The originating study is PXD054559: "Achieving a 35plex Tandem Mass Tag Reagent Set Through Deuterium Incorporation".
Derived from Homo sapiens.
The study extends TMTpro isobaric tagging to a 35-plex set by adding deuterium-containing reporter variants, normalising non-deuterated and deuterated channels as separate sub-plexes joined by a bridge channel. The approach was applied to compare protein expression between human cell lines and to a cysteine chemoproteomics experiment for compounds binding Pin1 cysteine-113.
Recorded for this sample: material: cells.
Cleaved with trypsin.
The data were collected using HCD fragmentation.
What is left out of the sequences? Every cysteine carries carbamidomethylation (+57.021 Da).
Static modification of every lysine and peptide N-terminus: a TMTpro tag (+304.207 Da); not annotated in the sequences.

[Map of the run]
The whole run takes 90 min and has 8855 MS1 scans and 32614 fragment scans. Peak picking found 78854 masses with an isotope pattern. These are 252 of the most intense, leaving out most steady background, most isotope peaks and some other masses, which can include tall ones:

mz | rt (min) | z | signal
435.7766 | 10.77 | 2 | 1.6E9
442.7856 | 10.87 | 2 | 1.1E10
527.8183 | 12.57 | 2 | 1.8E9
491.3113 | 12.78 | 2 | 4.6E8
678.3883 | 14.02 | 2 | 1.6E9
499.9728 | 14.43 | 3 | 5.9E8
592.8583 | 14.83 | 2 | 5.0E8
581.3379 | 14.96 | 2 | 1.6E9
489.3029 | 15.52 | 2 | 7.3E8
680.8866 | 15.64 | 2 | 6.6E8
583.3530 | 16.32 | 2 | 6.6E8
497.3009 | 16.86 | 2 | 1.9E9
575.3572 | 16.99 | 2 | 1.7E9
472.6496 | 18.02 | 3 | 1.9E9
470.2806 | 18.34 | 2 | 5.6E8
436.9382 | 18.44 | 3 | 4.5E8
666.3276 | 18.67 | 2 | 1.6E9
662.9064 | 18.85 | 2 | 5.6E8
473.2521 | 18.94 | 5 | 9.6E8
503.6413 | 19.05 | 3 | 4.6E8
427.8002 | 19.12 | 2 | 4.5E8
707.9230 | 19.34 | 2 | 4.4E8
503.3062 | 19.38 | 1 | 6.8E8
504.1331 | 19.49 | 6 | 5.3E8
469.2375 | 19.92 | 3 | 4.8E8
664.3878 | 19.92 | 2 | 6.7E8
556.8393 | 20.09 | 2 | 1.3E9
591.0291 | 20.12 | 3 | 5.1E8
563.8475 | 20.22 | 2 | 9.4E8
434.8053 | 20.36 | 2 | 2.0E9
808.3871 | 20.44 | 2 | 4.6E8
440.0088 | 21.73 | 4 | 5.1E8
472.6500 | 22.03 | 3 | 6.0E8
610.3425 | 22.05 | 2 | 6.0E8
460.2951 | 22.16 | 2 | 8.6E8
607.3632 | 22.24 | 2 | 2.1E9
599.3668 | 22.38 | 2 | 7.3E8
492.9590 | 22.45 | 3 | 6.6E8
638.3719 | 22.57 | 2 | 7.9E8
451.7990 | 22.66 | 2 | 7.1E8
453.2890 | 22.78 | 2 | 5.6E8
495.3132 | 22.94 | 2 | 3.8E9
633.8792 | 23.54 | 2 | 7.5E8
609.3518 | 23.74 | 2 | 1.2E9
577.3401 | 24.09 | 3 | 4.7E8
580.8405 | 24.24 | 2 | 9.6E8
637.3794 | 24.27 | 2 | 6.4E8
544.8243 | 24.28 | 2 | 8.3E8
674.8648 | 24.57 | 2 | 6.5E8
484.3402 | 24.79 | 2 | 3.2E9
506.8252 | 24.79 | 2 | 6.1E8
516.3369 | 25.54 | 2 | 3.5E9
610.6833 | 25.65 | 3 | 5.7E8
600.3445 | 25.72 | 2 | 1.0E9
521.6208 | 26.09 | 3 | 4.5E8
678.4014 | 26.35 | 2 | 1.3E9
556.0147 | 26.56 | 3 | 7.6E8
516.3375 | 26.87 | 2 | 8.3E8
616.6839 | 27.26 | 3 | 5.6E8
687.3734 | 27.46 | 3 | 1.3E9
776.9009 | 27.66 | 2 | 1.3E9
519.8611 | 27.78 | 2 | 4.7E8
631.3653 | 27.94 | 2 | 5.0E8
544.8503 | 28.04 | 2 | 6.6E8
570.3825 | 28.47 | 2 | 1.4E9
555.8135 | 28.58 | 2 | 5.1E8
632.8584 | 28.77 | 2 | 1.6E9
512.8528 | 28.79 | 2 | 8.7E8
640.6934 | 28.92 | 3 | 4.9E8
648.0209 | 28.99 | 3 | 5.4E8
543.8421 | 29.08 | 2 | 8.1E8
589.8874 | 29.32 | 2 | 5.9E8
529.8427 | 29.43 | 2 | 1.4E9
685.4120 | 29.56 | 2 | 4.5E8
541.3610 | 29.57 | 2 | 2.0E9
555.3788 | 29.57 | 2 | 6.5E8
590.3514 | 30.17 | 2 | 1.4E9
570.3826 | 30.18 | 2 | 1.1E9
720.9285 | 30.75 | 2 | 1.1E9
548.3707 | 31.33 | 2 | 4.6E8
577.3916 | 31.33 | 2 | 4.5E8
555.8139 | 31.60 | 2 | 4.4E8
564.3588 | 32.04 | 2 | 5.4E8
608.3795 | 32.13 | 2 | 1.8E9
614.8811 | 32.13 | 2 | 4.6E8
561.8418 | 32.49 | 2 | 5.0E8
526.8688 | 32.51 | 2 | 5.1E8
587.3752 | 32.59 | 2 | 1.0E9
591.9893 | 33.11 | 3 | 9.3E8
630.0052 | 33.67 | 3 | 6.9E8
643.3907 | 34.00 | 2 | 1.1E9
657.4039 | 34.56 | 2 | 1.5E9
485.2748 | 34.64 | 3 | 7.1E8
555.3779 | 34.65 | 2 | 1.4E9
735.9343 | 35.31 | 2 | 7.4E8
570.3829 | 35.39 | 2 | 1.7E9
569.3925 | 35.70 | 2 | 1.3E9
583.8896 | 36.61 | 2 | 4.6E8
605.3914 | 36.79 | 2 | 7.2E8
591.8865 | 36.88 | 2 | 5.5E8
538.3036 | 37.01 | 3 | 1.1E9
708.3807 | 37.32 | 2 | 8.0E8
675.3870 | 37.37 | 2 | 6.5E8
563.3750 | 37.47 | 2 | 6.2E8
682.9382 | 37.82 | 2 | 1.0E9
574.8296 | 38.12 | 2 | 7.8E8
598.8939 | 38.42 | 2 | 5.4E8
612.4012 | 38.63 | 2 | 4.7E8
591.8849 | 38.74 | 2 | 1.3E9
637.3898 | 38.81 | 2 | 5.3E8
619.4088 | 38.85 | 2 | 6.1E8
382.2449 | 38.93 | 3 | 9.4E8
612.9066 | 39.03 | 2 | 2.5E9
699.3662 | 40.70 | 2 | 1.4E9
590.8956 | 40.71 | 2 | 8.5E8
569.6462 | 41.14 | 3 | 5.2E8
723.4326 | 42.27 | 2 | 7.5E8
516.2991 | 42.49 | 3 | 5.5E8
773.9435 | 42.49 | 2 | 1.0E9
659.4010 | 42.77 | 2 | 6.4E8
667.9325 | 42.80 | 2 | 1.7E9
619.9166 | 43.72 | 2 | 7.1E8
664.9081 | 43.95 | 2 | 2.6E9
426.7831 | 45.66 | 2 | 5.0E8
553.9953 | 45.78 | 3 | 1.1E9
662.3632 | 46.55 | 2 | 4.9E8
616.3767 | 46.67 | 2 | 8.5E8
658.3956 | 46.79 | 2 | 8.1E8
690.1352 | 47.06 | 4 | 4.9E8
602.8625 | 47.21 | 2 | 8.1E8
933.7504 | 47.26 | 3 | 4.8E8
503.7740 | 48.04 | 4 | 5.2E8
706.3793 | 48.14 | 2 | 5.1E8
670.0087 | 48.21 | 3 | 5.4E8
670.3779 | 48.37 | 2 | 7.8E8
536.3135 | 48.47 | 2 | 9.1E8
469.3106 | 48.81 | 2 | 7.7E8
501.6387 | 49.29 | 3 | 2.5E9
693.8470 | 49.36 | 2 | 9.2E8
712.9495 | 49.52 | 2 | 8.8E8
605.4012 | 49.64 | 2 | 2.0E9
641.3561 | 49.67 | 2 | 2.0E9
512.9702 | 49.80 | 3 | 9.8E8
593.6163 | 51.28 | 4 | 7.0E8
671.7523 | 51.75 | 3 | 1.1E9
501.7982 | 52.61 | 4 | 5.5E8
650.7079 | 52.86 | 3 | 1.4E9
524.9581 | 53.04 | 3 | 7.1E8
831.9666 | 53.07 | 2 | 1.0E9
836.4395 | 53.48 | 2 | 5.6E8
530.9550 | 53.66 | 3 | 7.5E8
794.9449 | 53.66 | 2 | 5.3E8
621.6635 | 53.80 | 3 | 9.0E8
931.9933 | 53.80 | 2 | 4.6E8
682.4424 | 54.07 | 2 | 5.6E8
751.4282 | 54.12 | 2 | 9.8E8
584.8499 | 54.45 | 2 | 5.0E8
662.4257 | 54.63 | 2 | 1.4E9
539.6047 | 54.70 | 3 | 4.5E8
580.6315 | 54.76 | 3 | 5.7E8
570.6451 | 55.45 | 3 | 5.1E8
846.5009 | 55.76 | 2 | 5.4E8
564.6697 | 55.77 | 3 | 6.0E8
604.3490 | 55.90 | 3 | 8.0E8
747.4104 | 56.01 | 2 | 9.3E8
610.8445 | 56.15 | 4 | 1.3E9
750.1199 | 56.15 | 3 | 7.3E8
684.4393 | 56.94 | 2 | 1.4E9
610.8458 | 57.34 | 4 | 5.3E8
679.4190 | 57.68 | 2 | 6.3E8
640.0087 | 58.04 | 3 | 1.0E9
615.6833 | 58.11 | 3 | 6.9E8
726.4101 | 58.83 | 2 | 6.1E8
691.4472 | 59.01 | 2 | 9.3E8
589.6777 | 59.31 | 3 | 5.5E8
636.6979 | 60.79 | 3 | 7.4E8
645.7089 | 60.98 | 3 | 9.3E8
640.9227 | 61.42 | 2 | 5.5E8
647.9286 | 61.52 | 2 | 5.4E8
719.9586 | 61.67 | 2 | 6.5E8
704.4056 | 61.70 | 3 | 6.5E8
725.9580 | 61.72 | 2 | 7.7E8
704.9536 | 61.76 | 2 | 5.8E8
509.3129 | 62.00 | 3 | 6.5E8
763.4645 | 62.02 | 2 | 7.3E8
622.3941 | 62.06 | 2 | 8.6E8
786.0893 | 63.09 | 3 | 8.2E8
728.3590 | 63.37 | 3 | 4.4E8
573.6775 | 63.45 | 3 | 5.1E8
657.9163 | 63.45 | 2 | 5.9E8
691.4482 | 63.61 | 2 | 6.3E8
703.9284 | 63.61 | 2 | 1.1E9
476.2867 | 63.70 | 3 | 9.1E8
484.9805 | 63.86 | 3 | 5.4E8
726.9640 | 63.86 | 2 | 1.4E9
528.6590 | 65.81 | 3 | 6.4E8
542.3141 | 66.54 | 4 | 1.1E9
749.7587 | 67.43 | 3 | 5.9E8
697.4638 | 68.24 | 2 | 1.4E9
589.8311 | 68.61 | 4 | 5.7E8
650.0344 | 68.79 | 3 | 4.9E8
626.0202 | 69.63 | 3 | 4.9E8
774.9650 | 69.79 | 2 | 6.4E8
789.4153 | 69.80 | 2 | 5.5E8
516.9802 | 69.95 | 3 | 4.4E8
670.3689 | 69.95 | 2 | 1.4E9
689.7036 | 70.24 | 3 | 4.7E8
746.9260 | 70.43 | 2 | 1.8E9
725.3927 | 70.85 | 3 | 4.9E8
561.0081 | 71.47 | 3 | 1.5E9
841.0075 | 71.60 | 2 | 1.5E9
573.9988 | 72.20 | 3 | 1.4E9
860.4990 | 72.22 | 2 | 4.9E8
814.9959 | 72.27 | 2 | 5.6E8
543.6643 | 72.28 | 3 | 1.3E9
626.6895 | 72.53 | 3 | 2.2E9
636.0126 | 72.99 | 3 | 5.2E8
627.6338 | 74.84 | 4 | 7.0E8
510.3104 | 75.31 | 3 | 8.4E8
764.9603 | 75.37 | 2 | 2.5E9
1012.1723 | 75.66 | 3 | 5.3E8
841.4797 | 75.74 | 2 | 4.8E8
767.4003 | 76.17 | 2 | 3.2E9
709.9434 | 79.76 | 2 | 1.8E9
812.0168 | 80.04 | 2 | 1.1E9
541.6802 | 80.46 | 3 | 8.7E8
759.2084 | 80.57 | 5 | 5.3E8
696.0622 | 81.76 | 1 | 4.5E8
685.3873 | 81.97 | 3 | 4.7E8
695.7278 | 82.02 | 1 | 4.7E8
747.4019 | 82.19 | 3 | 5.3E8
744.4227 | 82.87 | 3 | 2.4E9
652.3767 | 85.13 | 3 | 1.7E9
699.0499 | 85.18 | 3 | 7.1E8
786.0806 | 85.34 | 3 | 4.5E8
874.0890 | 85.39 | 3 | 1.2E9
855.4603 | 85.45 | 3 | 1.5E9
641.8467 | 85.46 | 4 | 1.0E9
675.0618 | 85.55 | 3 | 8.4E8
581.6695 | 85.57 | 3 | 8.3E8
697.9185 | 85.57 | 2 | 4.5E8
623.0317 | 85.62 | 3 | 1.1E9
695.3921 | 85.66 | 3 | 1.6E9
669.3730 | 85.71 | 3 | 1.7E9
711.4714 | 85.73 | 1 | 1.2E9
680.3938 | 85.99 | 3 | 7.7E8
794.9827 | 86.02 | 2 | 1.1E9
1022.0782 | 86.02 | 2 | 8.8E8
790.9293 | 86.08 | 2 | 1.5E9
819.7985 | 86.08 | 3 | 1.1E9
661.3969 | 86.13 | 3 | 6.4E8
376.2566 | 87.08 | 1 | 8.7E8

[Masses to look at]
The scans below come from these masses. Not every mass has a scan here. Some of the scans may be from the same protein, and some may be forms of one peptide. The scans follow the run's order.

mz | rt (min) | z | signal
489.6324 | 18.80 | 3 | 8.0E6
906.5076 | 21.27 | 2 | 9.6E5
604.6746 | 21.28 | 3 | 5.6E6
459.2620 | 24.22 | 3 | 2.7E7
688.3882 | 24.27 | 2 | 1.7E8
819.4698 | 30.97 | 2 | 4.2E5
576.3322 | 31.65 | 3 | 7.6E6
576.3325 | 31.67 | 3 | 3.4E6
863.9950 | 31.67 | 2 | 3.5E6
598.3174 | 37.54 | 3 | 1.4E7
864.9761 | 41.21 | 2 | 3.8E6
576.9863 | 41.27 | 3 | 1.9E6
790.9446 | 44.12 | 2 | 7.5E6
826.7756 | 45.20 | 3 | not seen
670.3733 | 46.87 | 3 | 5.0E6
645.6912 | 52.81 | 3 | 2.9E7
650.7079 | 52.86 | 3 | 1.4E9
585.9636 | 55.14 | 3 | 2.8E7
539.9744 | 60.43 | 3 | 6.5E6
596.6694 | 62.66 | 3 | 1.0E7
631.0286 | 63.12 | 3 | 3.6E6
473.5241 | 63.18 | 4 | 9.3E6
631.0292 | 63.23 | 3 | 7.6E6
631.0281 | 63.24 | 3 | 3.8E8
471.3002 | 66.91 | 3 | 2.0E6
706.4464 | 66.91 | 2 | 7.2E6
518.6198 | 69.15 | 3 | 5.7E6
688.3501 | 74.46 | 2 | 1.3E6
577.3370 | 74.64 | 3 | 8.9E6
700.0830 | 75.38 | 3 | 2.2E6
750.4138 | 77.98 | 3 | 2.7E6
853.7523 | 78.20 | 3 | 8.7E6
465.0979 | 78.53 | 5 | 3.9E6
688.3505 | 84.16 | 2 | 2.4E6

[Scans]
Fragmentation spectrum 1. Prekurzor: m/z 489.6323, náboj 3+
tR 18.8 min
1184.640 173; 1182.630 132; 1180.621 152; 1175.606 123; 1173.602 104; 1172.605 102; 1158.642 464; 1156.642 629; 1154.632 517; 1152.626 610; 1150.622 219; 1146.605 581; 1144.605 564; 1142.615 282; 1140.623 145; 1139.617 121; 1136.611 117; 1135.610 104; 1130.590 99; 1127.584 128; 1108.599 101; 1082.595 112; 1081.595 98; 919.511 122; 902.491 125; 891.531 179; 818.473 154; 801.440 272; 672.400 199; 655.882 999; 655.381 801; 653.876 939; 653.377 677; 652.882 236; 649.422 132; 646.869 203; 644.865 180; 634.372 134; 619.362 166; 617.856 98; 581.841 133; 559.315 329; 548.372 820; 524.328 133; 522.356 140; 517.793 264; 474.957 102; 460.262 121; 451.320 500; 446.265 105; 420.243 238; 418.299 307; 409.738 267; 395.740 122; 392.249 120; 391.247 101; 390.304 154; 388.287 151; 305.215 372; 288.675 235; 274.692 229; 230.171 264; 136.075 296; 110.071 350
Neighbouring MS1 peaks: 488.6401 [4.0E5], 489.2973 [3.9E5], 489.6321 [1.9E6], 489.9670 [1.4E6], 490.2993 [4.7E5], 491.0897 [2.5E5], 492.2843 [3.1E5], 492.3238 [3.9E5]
Explained peaks: [(274.692, "y2(2+)"), (288.675, "b2(2+)"), (305.215, "cleaved tag"), (392.249, "a1"), (409.738, "b4(2+)"), (420.243, "b1"), (451.320, "y1"), (460.262, "b5(2+)"), (524.328, "y6(2+)"), (548.372, "y2"), (559.315, "b2-NH3"), (649.422, "y3"), (672.400, "b3-NH3"), (801.440, "b4-NH3"), (818.473, "b4"), (902.491, "b5-NH3"), (919.511, "b5")]
Call: DRIETPK
Confidence in the match: confident

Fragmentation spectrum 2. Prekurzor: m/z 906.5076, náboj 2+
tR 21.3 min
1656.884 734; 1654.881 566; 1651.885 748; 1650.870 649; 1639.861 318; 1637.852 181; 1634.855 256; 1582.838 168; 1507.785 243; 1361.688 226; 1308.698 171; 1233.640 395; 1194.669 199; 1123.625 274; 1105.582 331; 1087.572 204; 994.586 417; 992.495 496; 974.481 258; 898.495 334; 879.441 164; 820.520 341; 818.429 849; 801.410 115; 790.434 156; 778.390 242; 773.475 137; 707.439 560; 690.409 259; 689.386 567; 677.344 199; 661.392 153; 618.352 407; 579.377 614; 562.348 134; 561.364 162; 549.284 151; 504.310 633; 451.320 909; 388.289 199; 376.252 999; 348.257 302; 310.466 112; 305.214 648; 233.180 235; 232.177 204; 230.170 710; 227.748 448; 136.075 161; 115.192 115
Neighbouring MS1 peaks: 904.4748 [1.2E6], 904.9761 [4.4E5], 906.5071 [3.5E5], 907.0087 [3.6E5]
Explained peaks: [(305.214, "cleaved tag"), (348.257, "a1"), (376.252, "b1"), (451.320, "y1"), (504.310, "b2"), (561.364, "y2-H2O"), (562.348, "y2-NH3"), (579.377, "y2"), (618.352, "b3"), (661.392, "a4"), (689.386, "b4"), (690.409, "y3-NH3"), (707.439, "y3"), (790.434, "a5"), (801.410, "b5-NH3"), (818.429, "b5"), (820.520, "y4"), (974.481, "b7-H2O"), (992.495, "b7"), (994.586, "y6"), (1087.572, "b8-H2O"), (1105.582, "b8"), (1123.625, "y7"), (1194.669, "y8"), (1233.640, "b9"), (1308.698, "y9"), (1361.688, "b10")]
Call: AQNAESSLQQK
Confidence in the match: confident

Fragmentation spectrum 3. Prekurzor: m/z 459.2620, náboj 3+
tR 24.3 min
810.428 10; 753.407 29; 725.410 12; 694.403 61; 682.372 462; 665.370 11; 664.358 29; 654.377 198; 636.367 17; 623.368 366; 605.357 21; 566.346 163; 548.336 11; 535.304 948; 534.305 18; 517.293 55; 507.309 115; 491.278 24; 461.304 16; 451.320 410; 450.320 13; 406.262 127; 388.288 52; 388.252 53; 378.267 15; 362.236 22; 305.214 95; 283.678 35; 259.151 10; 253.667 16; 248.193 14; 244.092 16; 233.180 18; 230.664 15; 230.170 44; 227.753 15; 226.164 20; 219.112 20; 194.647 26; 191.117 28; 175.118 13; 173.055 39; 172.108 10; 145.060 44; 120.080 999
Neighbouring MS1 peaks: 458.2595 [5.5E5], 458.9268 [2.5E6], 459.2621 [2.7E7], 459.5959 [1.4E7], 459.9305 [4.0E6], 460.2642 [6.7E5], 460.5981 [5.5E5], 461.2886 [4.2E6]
Explained peaks: [(120.080, "imm F"), (145.060, "int GD-CO"), (173.055, "int GD"), (191.117, "int FA-CO"), (219.112, "int FA"), (226.164, "y1(2+)"), (244.092, "int AGD"), (283.678, "y2(2+)"), (305.214, "cleaved tag"), (378.267, "a1"), (406.262, "b1"), (451.320, "y1"), (507.309, "a2"), (517.293, "b2-H2O"), (535.304, "b2"), (548.336, "y2-H2O"), (566.346, "y2"), (605.357, "y3-H2O"), (623.368, "y3"), (654.377, "a3"), (664.358, "b3-H2O"), (682.372, "b3"), (694.403, "y4"), (725.410, "a4"), (753.407, "b4"), (810.428, "b5")]
Call: TEFAGDK
Confidence in the match: confident

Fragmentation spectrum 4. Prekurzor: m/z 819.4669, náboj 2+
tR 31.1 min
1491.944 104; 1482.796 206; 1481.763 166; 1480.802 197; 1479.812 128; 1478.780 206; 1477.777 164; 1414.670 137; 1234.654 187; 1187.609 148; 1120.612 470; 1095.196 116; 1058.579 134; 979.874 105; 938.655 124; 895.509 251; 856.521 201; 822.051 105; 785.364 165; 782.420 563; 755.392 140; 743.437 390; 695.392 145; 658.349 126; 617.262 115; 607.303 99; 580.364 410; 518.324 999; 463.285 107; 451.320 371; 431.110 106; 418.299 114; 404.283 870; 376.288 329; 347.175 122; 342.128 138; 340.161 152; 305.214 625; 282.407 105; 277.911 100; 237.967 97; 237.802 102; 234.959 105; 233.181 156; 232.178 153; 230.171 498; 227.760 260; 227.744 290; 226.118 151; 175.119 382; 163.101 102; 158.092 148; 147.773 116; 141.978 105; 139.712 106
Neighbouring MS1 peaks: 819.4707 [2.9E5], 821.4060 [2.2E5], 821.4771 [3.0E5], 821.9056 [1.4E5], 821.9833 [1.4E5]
Explained peaks: [(226.118, "int PQ"), (305.214, "cleaved tag"), (340.161, "int NPQ"), (376.288, "a1"), (404.283, "b1"), (451.320, "y1"), (518.324, "b2"), (580.364, "y2"), (695.392, "y3"), (743.437, "b4"), (782.420, "y4"), (856.521, "b5"), (895.509, "y5"), (1058.579, "b7"), (1120.612, "y7"), (1187.609, "b8"), (1234.654, "y8")]
Call: VNPQISDEK
Confidence in the match: fairly confident

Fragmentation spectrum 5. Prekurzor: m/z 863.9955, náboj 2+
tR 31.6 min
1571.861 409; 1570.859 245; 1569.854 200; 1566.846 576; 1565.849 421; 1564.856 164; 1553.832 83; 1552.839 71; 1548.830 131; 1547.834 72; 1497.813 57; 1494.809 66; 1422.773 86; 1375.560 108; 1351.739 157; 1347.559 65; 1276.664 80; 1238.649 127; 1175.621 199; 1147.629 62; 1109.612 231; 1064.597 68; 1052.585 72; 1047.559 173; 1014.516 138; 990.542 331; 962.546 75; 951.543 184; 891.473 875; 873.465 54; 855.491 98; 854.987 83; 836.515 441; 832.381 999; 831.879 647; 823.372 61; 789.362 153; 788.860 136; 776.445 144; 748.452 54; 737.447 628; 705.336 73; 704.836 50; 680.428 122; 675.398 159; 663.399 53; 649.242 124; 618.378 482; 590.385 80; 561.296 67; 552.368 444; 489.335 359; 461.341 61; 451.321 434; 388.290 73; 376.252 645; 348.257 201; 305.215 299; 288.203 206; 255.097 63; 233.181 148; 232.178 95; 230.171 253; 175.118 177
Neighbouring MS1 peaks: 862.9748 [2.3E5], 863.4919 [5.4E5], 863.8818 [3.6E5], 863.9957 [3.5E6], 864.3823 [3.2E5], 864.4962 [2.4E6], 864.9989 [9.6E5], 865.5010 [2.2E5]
Explained peaks: [(305.215, "cleaved tag"), (348.257, "a1"), (376.252, "b1"), (451.321, "y1"), (461.341, "a2"), (489.335, "b2"), (552.368, "y2"), (590.385, "a3"), (618.378, "b3"), (663.399, "y3-NH3"), (675.398, "b4"), (680.428, "y3"), (737.447, "y4"), (748.452, "a5"), (776.445, "b5"), (836.515, "y5"), (854.987, "prec-H2O(2+)"), (855.491, "prec-H2O(2+) M+1"), (873.465, "b6-H2O"), (891.473, "b6"), (951.543, "y6"), (962.546, "a7"), (990.542, "b7"), (1047.559, "b8"), (1052.585, "y7"), (1109.612, "y8"), (1147.629, "a9"), (1175.621, "b9"), (1238.649, "y9"), (1276.664, "b10"), (1351.739, "y10")]
Call: ALEGTDVGQTK
Confidence in the match: confident

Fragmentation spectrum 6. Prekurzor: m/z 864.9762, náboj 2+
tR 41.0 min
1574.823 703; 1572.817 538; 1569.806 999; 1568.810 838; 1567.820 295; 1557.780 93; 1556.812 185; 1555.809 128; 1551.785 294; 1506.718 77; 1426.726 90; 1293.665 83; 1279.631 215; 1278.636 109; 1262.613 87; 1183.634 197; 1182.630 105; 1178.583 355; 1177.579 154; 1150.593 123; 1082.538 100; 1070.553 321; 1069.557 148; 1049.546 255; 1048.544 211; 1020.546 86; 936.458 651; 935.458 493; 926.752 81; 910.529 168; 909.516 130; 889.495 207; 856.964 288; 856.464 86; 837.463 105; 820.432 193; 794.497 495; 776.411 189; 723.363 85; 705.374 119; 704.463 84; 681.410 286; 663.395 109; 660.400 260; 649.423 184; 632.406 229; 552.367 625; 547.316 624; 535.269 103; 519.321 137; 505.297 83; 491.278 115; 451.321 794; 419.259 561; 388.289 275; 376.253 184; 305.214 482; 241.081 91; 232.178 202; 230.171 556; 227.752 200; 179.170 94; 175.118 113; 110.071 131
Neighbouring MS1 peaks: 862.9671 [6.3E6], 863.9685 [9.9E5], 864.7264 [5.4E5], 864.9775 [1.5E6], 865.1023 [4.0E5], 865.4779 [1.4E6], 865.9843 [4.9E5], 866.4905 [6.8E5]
Explained peaks: [(305.214, "cleaved tag"), (419.259, "b1"), (451.321, "y1"), (519.321, "a2"), (547.316, "b2"), (552.367, "y2"), (632.406, "a3"), (660.400, "b3"), (663.395, "y3-H2O"), (681.410, "y3"), (794.497, "y4"), (820.432, "b4"), (856.464, "prec-NH3(2+)"), (909.516, "y5"), (935.458, "b5"), (1020.546, "a6"), (1048.544, "b6"), (1049.546, "b6 M+1"), (1069.557, "y6"), (1177.579, "b7"), (1182.630, "y7"), (1278.636, "b8"), (1293.665, "y8-NH3")]
Call: NQLCDLETK
Confidence in the match: confident

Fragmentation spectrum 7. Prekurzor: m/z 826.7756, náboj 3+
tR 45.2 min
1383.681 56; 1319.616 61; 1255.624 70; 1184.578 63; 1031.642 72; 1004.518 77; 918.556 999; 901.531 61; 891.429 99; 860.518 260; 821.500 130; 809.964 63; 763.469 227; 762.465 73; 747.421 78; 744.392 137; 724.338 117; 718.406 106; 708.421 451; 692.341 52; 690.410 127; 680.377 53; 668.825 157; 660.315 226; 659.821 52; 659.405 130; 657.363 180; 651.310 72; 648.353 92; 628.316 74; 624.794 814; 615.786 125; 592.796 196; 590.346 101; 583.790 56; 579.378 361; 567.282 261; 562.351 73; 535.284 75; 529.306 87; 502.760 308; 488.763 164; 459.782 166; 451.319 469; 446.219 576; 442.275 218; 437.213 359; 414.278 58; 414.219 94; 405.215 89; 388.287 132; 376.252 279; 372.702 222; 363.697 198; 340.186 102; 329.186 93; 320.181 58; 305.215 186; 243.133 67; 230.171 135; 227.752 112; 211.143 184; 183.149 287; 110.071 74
Explained peaks: [(110.071, "imm H"), (183.149, "int LP-CO"), (211.143, "int LP"), (243.133, "int IE"), (305.215, "cleaved tag"), (320.181, "b3-H2O(2+)"), (329.186, "b3(2+)"), (340.186, "int PLE"), (363.697, "b4-H2O(2+)"), (372.702, "b4(2+)"), (414.278, "a1"), (437.213, "b5-H2O(2+)"), (442.275, "b1"), (446.219, "b5(2+)"), (451.319, "y1"), (459.782, "y5(2+)"), (502.760, "b6(2+)"), (529.306, "b2"), (562.351, "y2-NH3"), (567.282, "b7(2+)"), (579.378, "y2"), (615.786, "b8-H2O(2+)"), (624.794, "b8(2+)"), (651.310, "b9-H2O(2+)"), (657.363, "b3"), (660.315, "b9(2+)"), (690.410, "y3-H2O"), (708.421, "y3"), (724.338, "b10(2+)"), (744.392, "b4"), (821.500, "y4"), (891.429, "b5"), (901.531, "y5-NH3"), (918.556, "y5"), (1004.518, "b6"), (1031.642, "y6"), (1184.578, "b8-CH4SO"), (1255.624, "b9-CH4SO"), (1319.616, "b9"), (1383.681, "b10-CH4SO")]
Call: HSQSM(ox)IEDAQLPLEQK
Confidence in the match: confident

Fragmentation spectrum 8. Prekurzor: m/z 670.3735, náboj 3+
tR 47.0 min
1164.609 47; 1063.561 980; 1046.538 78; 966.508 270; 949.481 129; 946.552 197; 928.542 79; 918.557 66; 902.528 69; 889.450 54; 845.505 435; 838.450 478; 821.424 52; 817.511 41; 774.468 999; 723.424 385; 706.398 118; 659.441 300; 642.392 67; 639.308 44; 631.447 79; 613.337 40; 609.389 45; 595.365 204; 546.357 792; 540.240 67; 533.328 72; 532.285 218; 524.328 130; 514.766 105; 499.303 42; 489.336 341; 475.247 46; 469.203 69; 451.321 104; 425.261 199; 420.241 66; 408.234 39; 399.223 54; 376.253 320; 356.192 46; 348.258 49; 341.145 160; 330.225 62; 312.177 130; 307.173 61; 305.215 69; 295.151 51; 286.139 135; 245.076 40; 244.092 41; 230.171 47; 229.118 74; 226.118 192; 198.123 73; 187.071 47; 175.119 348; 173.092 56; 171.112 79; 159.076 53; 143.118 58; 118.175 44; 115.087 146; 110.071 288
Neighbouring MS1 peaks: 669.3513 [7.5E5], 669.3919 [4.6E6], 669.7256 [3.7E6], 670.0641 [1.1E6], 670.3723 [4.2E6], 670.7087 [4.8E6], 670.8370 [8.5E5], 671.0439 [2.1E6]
Explained peaks: [(110.071, "imm H"), (143.118, "int LG-CO"), (159.076, "int DA-CO"), (171.112, "int LG"), (173.092, "int AT"), (175.119, "y1"), (187.071, "int DA"), (198.123, "int PQ-CO"), (226.118, "int PQ"), (229.118, "int LD"), (244.092, "int QD"), (286.139, "int GLD"), (295.151, "y2-NH3"), (305.215, "cleaved tag"), (312.177, "y2"), (341.145, "int PQD"), (348.258, "a1"), (376.253, "b1"), (399.223, "int LGLD"), (408.234, "y3-NH3"), (425.261, "y3"), (469.203, "int PQDQ"), (475.247, "y8-NH3(2+)"), (489.336, "b2"), (524.328, "y4"), (532.285, "y9(2+)"), (540.240, "int PQDQA"), (546.357, "b3"), (595.365, "y5"), (631.447, "a4"), (639.308, "int PQDQAV"), (659.441, "b4"), (706.398, "y6-NH3"), (723.424, "y6"), (774.468, "b5"), (817.511, "a6"), (821.424, "y7-NH3"), (838.450, "y7"), (845.505, "b6"), (918.557, "a7"), (928.542, "b7-H2O"), (946.552, "b7"), (949.481, "y8-NH3"), (966.508, "y8"), (1046.538, "y9-NH3"), (1063.561, "y9"), (1164.609, "y10")]
Call: ALGLDATPQDQAVLHR
Confidence in the match: confident

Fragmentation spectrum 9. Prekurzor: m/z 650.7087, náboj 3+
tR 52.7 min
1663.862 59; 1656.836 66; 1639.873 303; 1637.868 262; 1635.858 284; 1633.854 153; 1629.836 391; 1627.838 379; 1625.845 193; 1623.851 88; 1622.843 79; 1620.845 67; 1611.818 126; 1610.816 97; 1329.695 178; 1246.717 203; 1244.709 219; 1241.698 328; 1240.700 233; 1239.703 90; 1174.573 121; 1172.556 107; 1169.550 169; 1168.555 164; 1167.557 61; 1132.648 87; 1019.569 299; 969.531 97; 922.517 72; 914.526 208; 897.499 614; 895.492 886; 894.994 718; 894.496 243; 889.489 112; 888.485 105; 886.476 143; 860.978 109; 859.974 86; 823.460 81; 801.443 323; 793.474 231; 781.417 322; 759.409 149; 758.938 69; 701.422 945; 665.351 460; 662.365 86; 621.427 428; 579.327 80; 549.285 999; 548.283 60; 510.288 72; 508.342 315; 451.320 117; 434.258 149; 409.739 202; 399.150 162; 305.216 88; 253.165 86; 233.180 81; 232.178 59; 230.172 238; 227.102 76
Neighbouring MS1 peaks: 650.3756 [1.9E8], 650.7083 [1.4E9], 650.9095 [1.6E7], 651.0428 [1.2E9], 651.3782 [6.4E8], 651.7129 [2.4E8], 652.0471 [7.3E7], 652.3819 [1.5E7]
Explained peaks: [(305.216, "cleaved tag"), (399.150, "int PEGD"), (409.739, "b4(2+)"), (434.258, "b1"), (451.320, "y1"), (508.342, "y2"), (510.288, "y7(2+)"), (549.285, "b2"), (579.327, "b7(2+)"), (621.427, "y3"), (662.365, "b3"), (665.351, "b9(2+)"), (701.422, "y10(2+)"), (758.938, "y11(2+)"), (793.474, "y5"), (801.443, "b4-NH3"), (914.526, "b5-NH3"), (922.517, "y6"), (1019.569, "y7"), (1132.648, "y8"), (1329.695, "b9")]
Call: EDLRLPEGDLGK
Confidence in the match: confident

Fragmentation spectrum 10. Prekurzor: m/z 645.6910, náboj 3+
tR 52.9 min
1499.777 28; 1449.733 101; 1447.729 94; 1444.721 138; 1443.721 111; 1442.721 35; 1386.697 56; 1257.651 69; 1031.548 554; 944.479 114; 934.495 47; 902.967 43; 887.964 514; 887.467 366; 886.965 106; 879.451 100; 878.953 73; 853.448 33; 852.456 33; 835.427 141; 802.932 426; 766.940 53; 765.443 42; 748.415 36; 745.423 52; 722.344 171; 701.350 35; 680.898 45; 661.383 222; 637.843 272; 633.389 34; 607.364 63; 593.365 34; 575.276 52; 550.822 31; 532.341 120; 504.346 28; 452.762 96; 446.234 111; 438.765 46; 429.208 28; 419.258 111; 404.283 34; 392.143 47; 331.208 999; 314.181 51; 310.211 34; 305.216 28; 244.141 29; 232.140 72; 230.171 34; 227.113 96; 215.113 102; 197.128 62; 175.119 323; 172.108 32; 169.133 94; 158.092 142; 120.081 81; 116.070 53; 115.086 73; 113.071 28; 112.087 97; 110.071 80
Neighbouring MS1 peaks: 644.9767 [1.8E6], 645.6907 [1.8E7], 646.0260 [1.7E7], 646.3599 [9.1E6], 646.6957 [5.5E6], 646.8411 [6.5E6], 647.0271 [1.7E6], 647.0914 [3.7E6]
Explained peaks: [(112.087, "imm R-NH3"), (120.081, "imm F"), (158.092, "y1-NH3"), (169.133, "int PV-CO"), (175.119, "y1"), (197.128, "int PV"), (215.113, "y2-NH3"), (232.140, "y2"), (244.141, "int SR"), (305.216, "cleaved tag"), (310.211, "int PVI"), (314.181, "y3-NH3"), (331.208, "y3"), (392.143, "int FED"), (419.258, "b1"), (429.208, "y4-NH3"), (446.234, "y4"), (452.762, "b5(2+)"), (504.346, "a2"), (532.341, "b2"), (550.822, "b7(2+)"), (575.276, "y5"), (607.364, "b8(2+)"), (633.389, "a3"), (637.843, "y11(2+)"), (661.383, "b3"), (680.898, "b9(2+)"), (701.350, "int PVIFED"), (722.344, "y6"), (745.423, "b10(2+)"), (748.415, "b4"), (802.932, "b11(2+)"), (835.427, "y7"), (934.495, "y8"), (1031.548, "y9"), (1257.651, "y11-NH3"), (1386.697, "y12-NH3"), (1499.777, "y13-NH3")]
Call: NLESRPVIFEDVGR
Confidence in the match: confident

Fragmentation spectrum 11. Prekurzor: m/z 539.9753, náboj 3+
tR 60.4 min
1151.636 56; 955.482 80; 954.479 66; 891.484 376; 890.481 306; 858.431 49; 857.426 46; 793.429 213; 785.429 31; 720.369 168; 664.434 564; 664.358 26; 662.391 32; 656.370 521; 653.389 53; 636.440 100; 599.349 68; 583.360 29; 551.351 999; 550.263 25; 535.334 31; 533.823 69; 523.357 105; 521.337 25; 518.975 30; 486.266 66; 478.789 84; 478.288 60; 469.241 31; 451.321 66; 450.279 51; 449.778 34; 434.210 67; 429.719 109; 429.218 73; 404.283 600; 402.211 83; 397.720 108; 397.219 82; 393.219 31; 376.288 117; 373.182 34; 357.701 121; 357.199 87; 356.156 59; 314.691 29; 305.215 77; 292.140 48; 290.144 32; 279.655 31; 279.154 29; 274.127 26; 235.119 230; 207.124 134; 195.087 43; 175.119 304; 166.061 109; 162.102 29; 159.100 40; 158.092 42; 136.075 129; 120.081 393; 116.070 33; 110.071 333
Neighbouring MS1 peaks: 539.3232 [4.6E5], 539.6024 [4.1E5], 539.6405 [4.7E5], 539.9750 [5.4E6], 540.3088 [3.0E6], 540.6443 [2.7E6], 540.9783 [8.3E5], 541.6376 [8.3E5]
Explained peaks: [(110.071, "imm H"), (120.081, "imm F"), (158.092, "y1-NH3"), (175.119, "y1"), (195.087, "int HG"), (207.124, "int PH-CO"), (235.119, "int PH"), (290.144, "y2"), (292.140, "int PHG"), (305.215, "cleaved tag"), (373.182, "y3-CH4SO"), (376.288, "a1"), (397.219, "y7-CH4SO(2+)"), (404.283, "b1"), (429.218, "y7(2+)"), (449.778, "b5(2+)"), (478.288, "b6(2+)"), (486.266, "y4-CH4SO"), (523.357, "a2"), (550.263, "y4"), (551.351, "b2"), (599.349, "y5-CH4SO"), (636.440, "a3"), (656.370, "y6-CH4SO"), (664.434, "b3"), (720.369, "y6"), (793.429, "y7-CH4SO"), (857.426, "y7"), (858.431, "y7 M+1"), (890.481, "y8-CH4SO"), (954.479, "y8")]
Call: VFIPHGLIM(ox)DR
Confidence in the match: confident

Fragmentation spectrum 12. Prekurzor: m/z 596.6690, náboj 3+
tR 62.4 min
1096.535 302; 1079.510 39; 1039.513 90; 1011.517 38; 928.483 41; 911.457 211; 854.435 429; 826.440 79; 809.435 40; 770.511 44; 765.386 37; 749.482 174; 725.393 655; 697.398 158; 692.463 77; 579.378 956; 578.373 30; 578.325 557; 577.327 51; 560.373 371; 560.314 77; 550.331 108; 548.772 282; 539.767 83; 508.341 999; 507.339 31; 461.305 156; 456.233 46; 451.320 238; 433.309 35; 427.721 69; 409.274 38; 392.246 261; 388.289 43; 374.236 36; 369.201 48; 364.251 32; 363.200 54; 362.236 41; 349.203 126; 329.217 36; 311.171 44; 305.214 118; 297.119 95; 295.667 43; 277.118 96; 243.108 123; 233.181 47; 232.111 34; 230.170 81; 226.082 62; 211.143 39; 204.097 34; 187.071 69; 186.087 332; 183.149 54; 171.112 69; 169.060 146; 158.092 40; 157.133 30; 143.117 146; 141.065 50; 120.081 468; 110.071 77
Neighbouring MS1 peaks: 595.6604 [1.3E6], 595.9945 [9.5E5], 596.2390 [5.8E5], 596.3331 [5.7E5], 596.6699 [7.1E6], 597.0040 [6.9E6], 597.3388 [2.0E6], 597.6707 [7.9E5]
Explained peaks: [(120.081, "imm F"), (143.117, "int GL-CO"), (158.092, "int GQ-CO"), (169.060, "int EG-H2O"), (171.112, "int GL"), (186.087, "int GQ"), (187.071, "int EG"), (243.108, "int GQG"), (277.118, "int FE"), (305.214, "cleaved tag"), (364.251, "a1"), (392.246, "b1"), (433.309, "y1-H2O"), (451.320, "y1"), (508.341, "y2"), (550.331, "a2"), (560.314, "b2-H2O"), (578.325, "b2"), (579.378, "y3"), (692.463, "y4"), (697.398, "a3"), (725.393, "b3"), (749.482, "y5"), (826.440, "a4"), (854.435, "b4"), (911.457, "b5"), (1011.517, "a6"), (1039.513, "b6"), (1079.510, "b7-NH3"), (1096.535, "b7")]
Call: SWFEGQGLAGK
Confidence in the match: confident

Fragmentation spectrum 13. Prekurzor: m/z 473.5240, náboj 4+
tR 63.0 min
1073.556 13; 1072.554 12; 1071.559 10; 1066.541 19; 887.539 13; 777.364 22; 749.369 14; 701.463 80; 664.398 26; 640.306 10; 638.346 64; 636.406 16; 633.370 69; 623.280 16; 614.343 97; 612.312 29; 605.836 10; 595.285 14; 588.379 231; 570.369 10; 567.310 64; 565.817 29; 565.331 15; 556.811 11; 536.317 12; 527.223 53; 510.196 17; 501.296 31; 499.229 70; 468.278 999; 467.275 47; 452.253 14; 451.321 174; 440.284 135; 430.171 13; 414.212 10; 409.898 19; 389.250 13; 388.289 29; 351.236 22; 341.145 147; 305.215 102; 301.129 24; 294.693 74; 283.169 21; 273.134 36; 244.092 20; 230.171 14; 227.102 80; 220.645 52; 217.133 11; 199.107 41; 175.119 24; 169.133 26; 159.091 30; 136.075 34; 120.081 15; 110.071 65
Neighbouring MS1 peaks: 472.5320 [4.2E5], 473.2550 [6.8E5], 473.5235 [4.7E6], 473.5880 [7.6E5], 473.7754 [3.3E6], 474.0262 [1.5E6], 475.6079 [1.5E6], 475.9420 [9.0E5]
Explained peaks: [(110.071, "imm H"), (136.075, "imm Y"), (159.091, "imm W"), (199.107, "int PE-CO"), (227.102, "int PE"), (244.092, "int EN"), (273.134, "int NW-CO"), (294.693, "y2(2+)"), (301.129, "int NW"), (305.215, "cleaved tag"), (341.145, "int PEN"), (351.236, "y3(2+)"), (409.898, "y7(3+)"), (414.212, "int NWL"), (430.171, "int ENW"), (440.284, "a1"), (451.321, "y1"), (468.278, "b1"), (501.296, "y5(2+)"), (527.223, "int PENW"), (556.811, "y6-H2O(2+)"), (565.331, "b2"), (565.817, "y6(2+)"), (570.369, "y2-H2O"), (588.379, "y2"), (605.836, "y7-NH3(2+)"), (614.343, "y7(2+)"), (636.406, "a3"), (640.306, "int PENWL"), (664.398, "b3"), (701.463, "y3"), (777.364, "int PENWLH"), (887.539, "y4")]
Call: YPVPENWLHK
Confidence in the match: confident

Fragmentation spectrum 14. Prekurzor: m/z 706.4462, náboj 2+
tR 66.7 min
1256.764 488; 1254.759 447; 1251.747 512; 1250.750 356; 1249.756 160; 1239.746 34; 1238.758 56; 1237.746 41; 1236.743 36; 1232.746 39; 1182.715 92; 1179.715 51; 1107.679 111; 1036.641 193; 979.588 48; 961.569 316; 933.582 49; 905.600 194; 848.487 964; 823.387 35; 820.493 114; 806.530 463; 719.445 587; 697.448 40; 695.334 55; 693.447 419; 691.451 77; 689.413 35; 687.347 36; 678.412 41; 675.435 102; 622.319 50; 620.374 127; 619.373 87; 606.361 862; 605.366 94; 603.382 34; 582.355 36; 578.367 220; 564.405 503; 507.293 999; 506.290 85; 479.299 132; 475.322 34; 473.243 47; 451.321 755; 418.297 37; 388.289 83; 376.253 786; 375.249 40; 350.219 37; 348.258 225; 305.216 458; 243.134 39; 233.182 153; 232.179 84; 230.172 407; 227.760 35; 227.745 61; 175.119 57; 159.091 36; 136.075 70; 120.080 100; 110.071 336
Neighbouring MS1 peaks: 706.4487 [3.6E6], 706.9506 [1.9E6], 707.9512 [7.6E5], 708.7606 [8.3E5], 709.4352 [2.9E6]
Explained peaks: [(243.134, "int LE"), (305.216, "cleaved tag"), (348.258, "a1"), (376.253, "b1"), (451.321, "y1"), (473.243, "int MVLE"), (479.299, "a2"), (507.293, "b2"), (564.405, "y2"), (578.367, "a3"), (606.361, "b3"), (675.435, "y3-H2O"), (691.451, "a4"), (693.447, "y3"), (697.448, "prec-H2O(2+)"), (719.445, "b4"), (806.530, "y4"), (820.493, "a5"), (848.487, "b5"), (905.600, "y5"), (933.582, "a6"), (961.569, "b6"), (1036.641, "y6")]
Call: AMVLELK
Confidence in the match: confident

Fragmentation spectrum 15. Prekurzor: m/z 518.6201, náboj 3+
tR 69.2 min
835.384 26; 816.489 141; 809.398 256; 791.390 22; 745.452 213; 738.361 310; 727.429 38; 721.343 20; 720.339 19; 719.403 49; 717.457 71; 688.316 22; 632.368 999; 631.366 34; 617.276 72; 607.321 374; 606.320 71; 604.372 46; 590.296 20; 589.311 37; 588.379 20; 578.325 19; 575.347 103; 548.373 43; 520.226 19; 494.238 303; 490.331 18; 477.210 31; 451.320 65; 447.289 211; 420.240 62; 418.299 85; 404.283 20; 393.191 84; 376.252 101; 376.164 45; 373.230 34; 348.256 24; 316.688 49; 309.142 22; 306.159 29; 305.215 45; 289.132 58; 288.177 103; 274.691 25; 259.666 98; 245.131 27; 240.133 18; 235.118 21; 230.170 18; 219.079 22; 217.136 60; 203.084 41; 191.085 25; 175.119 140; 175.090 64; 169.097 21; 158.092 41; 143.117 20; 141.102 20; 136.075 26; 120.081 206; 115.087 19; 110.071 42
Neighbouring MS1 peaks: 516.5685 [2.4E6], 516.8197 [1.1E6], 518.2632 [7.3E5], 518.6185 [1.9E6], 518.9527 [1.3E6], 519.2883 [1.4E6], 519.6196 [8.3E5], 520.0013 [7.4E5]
Explained peaks: [(158.092, "y1-NH3"), (175.090, "int AM-CO"), (175.119, "y1"), (191.085, "int SM-CO"), (203.084, "int AM"), (217.136, "int ML-CO"), (219.079, "int SM"), (245.131, "int ML"), (289.132, "y2-NH3"), (305.215, "cleaved tag"), (306.159, "y2"), (348.256, "a1"), (376.164, "y3-NH3"), (376.252, "b1"), (393.191, "y3"), (447.289, "b2"), (477.210, "y4-NH3"), (490.331, "a3"), (494.238, "y4"), (575.347, "b4"), (589.311, "y5-H2O"), (590.296, "y5-NH3"), (604.372, "a5"), (607.321, "y5"), (632.368, "b5"), (717.457, "a6"), (721.343, "y6-NH3"), (738.361, "y6"), (745.452, "b6"), (791.390, "y7-H2O"), (809.398, "y7"), (816.489, "b7")]
Call: AAAGGLAMLTSMR
Confidence in the match: confident

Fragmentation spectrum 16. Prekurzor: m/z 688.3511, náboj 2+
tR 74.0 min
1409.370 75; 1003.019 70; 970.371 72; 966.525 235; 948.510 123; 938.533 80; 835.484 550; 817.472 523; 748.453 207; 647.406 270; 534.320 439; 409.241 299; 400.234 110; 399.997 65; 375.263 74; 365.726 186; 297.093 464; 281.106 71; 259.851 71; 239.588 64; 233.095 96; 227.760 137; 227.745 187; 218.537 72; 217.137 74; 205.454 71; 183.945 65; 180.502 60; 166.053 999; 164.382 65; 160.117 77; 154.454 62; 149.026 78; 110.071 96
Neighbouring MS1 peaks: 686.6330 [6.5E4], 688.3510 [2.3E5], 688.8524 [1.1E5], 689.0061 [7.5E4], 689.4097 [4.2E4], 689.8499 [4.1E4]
Explained peaks: [(166.053, "y1"), (233.095, "y2-CH4SO"), (297.093, "y2"), (534.320, "b2"), (647.406, "b3"), (748.453, "b4"), (817.472, "b5-H2O"), (835.484, "b5"), (938.533, "a6"), (948.510, "b6-H2O"), (966.525, "b6")]
Call: TQLTSMLMM(ox)
Confidence in the match: confident

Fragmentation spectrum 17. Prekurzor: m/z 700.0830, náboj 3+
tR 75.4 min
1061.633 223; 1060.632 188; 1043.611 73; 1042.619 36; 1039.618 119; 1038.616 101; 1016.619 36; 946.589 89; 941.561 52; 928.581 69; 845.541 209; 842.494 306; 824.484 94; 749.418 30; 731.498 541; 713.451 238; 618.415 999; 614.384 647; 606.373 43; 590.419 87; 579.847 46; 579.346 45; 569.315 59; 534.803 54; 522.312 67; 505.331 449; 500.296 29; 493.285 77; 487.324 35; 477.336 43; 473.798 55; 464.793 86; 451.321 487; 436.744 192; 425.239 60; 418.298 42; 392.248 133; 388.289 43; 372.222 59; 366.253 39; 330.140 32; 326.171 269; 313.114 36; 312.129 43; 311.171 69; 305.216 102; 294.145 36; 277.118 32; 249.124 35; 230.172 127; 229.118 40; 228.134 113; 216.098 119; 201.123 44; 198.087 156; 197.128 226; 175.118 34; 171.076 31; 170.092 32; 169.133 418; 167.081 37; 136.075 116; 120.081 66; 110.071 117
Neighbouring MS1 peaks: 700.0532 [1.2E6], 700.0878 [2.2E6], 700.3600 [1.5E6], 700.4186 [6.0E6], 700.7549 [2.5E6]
Explained peaks: [(136.075, "imm Y"), (169.133, "int PV-CO"), (197.128, "int PV"), (198.087, "int NT-H2O"), (201.123, "int VE-CO"), (216.098, "int NT"), (228.134, "int IN"), (229.118, "int VE"), (305.216, "cleaved tag"), (311.171, "int NPV"), (312.129, "int NTN-H2O"), (326.171, "int PVE"), (330.140, "int NTN"), (392.248, "b1"), (425.239, "int PVEV"), (451.321, "y1"), (477.336, "a2"), (487.324, "b2-H2O"), (505.331, "b2"), (590.419, "a3"), (614.384, "y2"), (618.415, "b3"), (713.451, "y3"), (731.498, "b4"), (824.484, "y4-H2O"), (842.494, "y4"), (845.541, "b5"), (928.581, "b6-H2O"), (941.561, "y5"), (946.589, "b6"), (1038.616, "y6"), (1039.618, "y6 M+1"), (1042.619, "b7-H2O"), (1043.611, "b7-NH3"), (1060.632, "b7"), (1061.633, "b7 M+1")]
Call: SLIINTNPVEVYK
Confidence in the match: confident

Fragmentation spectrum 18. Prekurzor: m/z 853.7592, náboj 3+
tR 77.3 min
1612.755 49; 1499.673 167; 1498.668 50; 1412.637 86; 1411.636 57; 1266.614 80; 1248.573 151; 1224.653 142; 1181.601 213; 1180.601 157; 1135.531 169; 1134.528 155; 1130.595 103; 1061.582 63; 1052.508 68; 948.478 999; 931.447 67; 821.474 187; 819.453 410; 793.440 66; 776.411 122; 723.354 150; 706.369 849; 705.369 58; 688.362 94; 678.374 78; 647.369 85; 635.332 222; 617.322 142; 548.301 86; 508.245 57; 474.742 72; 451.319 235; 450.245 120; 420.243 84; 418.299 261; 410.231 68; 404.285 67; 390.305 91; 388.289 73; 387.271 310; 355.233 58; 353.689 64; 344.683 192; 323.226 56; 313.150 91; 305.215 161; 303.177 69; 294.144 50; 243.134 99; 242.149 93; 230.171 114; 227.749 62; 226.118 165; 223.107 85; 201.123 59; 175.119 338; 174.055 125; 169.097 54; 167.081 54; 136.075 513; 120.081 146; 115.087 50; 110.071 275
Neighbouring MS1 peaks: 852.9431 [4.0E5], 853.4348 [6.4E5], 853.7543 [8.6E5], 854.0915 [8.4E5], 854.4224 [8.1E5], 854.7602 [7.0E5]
Explained peaks: [(120.081, "imm F"), (136.075, "imm Y"), (175.119, "y1"), (201.123, "int IS"), (226.118, "int PQ"), (243.134, "int LE"), (303.177, "y2"), (305.215, "cleaved tag"), (313.150, "int PQS"), (420.243, "b1"), (450.245, "y3"), (474.742, "y7(2+)"), (548.301, "b3"), (617.322, "b4-H2O"), (635.332, "b4"), (678.374, "a5"), (688.362, "b5-H2O"), (706.369, "b5"), (723.354, "y5"), (819.453, "b6"), (931.447, "y7-NH3"), (1061.582, "b8"), (1130.595, "b9-H2O"), (1134.528, "y9"), (1135.531, "y9 M+1"), (1248.573, "y10"), (1411.636, "y11"), (1412.637, "y11 M+1"), (1498.668, "y12")]
Call: N(deam)GASALEISYNGEPQSWFQR
Confidence in the match: fairly confident

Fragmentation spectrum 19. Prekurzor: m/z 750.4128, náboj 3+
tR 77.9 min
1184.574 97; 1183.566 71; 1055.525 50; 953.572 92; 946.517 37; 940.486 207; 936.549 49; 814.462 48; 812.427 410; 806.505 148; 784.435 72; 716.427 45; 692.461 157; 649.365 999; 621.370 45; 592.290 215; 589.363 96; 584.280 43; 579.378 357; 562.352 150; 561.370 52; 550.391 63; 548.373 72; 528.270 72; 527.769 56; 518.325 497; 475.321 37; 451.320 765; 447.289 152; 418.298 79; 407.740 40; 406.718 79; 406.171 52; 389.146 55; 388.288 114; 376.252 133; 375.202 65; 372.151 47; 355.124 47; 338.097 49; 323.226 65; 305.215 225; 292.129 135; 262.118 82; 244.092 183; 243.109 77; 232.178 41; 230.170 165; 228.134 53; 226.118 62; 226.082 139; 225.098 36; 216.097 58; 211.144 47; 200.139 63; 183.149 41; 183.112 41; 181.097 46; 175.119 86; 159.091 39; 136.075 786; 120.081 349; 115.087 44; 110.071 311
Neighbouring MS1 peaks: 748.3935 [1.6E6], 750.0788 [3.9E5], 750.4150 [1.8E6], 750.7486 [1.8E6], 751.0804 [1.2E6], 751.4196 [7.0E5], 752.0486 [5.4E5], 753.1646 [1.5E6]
Explained peaks: [(120.081, "imm F"), (136.075, "imm Y"), (200.139, "int NL-CO"), (216.097, "int NE-CO"), (226.082, "int NE-H2O"), (228.134, "int NL"), (243.109, "int QN"), (244.092, "int NE"), (262.118, "int FN"), (292.129, "int YQ"), (305.215, "cleaved tag"), (372.151, "int QNE"), (375.202, "int LFN"), (376.252, "b1"), (406.171, "int YQN"), (447.289, "b2"), (451.320, "y1"), (518.325, "b3"), (561.370, "y2-H2O"), (562.352, "y2-NH3"), (579.378, "y2"), (621.370, "a4"), (649.365, "b4"), (692.461, "y3"), (784.435, "a5"), (806.505, "y4"), (812.427, "b5"), (936.549, "y5-NH3"), (940.486, "b6"), (953.572, "y5"), (1183.566, "b8"), (1184.574, "b8 M+1")]
Call: AAAMYQNELFNLQK
Confidence in the match: confident

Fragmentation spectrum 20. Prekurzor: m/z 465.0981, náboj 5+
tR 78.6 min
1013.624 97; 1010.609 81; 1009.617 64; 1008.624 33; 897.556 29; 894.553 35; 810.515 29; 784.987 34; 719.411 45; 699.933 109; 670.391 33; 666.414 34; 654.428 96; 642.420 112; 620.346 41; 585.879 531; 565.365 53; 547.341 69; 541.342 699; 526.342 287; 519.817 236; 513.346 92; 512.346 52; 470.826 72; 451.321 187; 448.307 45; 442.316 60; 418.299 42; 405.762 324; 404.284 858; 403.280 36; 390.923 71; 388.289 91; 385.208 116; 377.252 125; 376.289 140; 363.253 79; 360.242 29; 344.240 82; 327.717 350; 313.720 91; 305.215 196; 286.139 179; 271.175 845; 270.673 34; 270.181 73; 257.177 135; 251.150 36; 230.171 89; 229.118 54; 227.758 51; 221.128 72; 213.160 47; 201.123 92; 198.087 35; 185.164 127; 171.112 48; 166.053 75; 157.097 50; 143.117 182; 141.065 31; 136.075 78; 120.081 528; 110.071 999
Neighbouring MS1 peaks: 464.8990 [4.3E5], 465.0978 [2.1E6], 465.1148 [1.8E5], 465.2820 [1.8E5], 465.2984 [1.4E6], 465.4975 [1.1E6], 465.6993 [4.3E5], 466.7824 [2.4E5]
Explained peaks: [(110.071, "imm H"), (120.081, "imm F"), (141.065, "int T(-h2o)G"), (143.117, "int GI-CO"), (157.097, "int VG"), (171.112, "int GI"), (185.164, "int LV-CO"), (201.123, "int ID-CO"), (213.160, "int LV"), (229.118, "int ID"), (251.150, "int HL"), (270.181, "int LVG"), (271.175, "b2(2+)"), (286.139, "int GID"), (305.215, "cleaved tag"), (327.717, "b3(2+)"), (376.289, "a1"), (377.252, "b4(2+)"), (385.208, "int VGID"), (390.923, "y5(3+)"), (404.284, "b1"), (405.762, "b5(2+)"), (442.316, "y2(2+)"), (451.321, "y1"), (470.826, "y3(2+)"), (512.346, "y4(2+)"), (513.346, "a2"), (519.817, "b7(2+)"), (541.342, "b2"), (585.879, "y5(2+)"), (642.420, "y6(2+)"), (654.428, "b3"), (699.933, "y7(2+)"), (784.987, "y9(2+)"), (810.515, "b5")]
Call: VHLVGIDIFT(-h2o)GKK
Confidence in the match: fairly confident

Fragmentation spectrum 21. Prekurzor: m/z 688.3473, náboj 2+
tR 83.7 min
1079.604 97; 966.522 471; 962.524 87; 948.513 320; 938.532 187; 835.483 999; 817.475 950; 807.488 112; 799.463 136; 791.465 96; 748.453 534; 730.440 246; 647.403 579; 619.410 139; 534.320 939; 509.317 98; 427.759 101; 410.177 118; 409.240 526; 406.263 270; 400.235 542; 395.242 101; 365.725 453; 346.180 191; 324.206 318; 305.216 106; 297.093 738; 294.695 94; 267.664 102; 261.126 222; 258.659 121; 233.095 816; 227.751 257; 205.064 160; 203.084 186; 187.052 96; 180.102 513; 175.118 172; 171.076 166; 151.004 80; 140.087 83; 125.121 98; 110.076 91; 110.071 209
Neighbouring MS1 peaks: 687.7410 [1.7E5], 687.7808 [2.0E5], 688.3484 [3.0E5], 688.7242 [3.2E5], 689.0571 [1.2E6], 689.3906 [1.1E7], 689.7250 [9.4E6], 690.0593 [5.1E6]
Same precursor as scan 16, but 10 min later. A modification may sit on another residue here, which would move the fragments between the two sites. The peaks in common include that scan's b2, b3, b4, b5, b6 and y2.
Explained peaks: [(233.095, "y2-CH4SO"), (261.126, "int LM(ox)"), (297.093, "y2"), (305.216, "cleaved tag"), (346.180, "y3-CH4SO"), (406.263, "b1"), (410.177, "y3"), (534.320, "b2"), (619.410, "a3"), (647.403, "b3"), (730.440, "b4-H2O"), (748.453, "b4"), (807.488, "a5"), (817.475, "b5-H2O"), (835.483, "b5"), (938.532, "a6"), (948.513, "b6-H2O"), (966.522, "b6"), (1079.604, "b7")]
Call: TQLTSMLM(ox)M
Confidence in the match: leaning
Alternatives: TQLTSMLMM(ox) - doubtful
Same sequence; the site is what is uncertain.

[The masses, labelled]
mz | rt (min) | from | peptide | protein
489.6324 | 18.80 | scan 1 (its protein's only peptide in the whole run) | DRIETPK | SECISBP2 (rests on one peptide)
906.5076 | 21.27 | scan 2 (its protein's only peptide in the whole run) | AQNAESSLQQK | RUFY1 (rests on one peptide)
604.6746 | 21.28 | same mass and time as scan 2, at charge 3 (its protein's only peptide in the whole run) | AQNAESSLQQK | RUFY1 (rests on one peptide)
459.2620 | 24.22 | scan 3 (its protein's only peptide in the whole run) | TEFAGDK | TIMM44 (rests on one peptide)
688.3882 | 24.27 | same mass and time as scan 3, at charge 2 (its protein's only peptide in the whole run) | TEFAGDK | TIMM44 (rests on one peptide)
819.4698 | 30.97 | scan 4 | VNPQISDEK | DNMT1
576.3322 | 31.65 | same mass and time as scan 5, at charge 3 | ALEGTDVGQTK | UNC45A
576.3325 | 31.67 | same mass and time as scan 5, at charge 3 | ALEGTDVGQTK | UNC45A
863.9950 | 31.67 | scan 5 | ALEGTDVGQTK | UNC45A
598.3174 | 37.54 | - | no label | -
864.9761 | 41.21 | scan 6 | NQLCDLETK | DNMT1
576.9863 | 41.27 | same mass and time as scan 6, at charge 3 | NQLCDLETK | DNMT1
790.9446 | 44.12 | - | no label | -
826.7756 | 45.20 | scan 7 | HSQSM(ox)IEDAQLPLEQK | IQGAP2
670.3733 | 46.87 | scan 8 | ALGLDATPQDQAVLHR | UNC45A
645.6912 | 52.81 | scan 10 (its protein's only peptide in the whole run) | NLESRPVIFEDVGR | PMPCA (rests on one peptide)
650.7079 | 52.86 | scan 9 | EDLRLPEGDLGK | EIF5A (or a close relative)
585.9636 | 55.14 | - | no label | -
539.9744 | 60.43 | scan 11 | VFIPHGLIM(ox)DR | HPRT1
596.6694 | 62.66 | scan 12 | SWFEGQGLAGK | UNC45A
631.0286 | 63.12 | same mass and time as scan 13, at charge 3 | YPVPENWLHK | FEN1
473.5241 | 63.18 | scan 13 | YPVPENWLHK | FEN1
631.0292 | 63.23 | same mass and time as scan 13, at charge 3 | YPVPENWLHK | FEN1
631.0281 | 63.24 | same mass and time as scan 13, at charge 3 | YPVPENWLHK | FEN1
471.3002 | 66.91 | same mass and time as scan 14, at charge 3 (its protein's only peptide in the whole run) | AMVLELK | NUB1 (rests on one peptide)
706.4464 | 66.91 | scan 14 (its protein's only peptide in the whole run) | AMVLELK | NUB1 (rests on one peptide)
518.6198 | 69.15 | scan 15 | AAAGGLAMLTSMR | UNC45A
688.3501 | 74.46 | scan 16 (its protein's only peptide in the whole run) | TQLTSMLMM(ox) | PMPCA (rests on one peptide)
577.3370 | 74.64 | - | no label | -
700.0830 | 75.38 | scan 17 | SLIINTNPVEVYK | IQGAP2
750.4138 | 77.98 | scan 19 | AAAMYQNELFNLQK | IQGAP2
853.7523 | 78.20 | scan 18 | N(deam)GASALEISYNGEPQSWFQR | DNMT1
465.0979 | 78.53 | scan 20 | VHLVGIDIFT(-h2o)GKK | EIF5A (or a close relative)
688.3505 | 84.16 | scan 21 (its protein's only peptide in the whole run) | TQLTSMLM(ox)M (site uncertain) | PMPCA (rests on one peptide)

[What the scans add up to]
- Scans 4, 6 and 18: 3 peptides of DNA (cytosine-5)-methyltransferase 1 (DNMT1, P26358). These scans cover residues 59-67, 307-315 and 1379-1398 of its 1616 residues.
- Scans 5, 8, 12 and 15: 4 peptides of Protein unc-45 homolog A (UNC45A, Q9H3U1). These scans cover residues 47-62, 401-411, 697-707 and 837-849 of its 944 residues.
- Scans 7, 17 and 19: 3 peptides of Ras GTPase-activating-like protein IQGAP2 (IQGAP2, Q13576). These scans cover residues 340-353, 997-1009 and 1355-1370 of its 1575 residues.
- Scans 9 and 20: 2 peptides of Eukaryotic translation initiation factor 5A-1 (EIF5A, P63241). These scans cover residues 56-68 and 110-121 of its 154 residues. Each could also come from a close relative.
- Scans 10, 16 and 21: 2 peptides of Mitochondrial-processing peptidase subunit alpha (PMPCA, Q10713). These scans cover residues 429-451 of its 525 residues.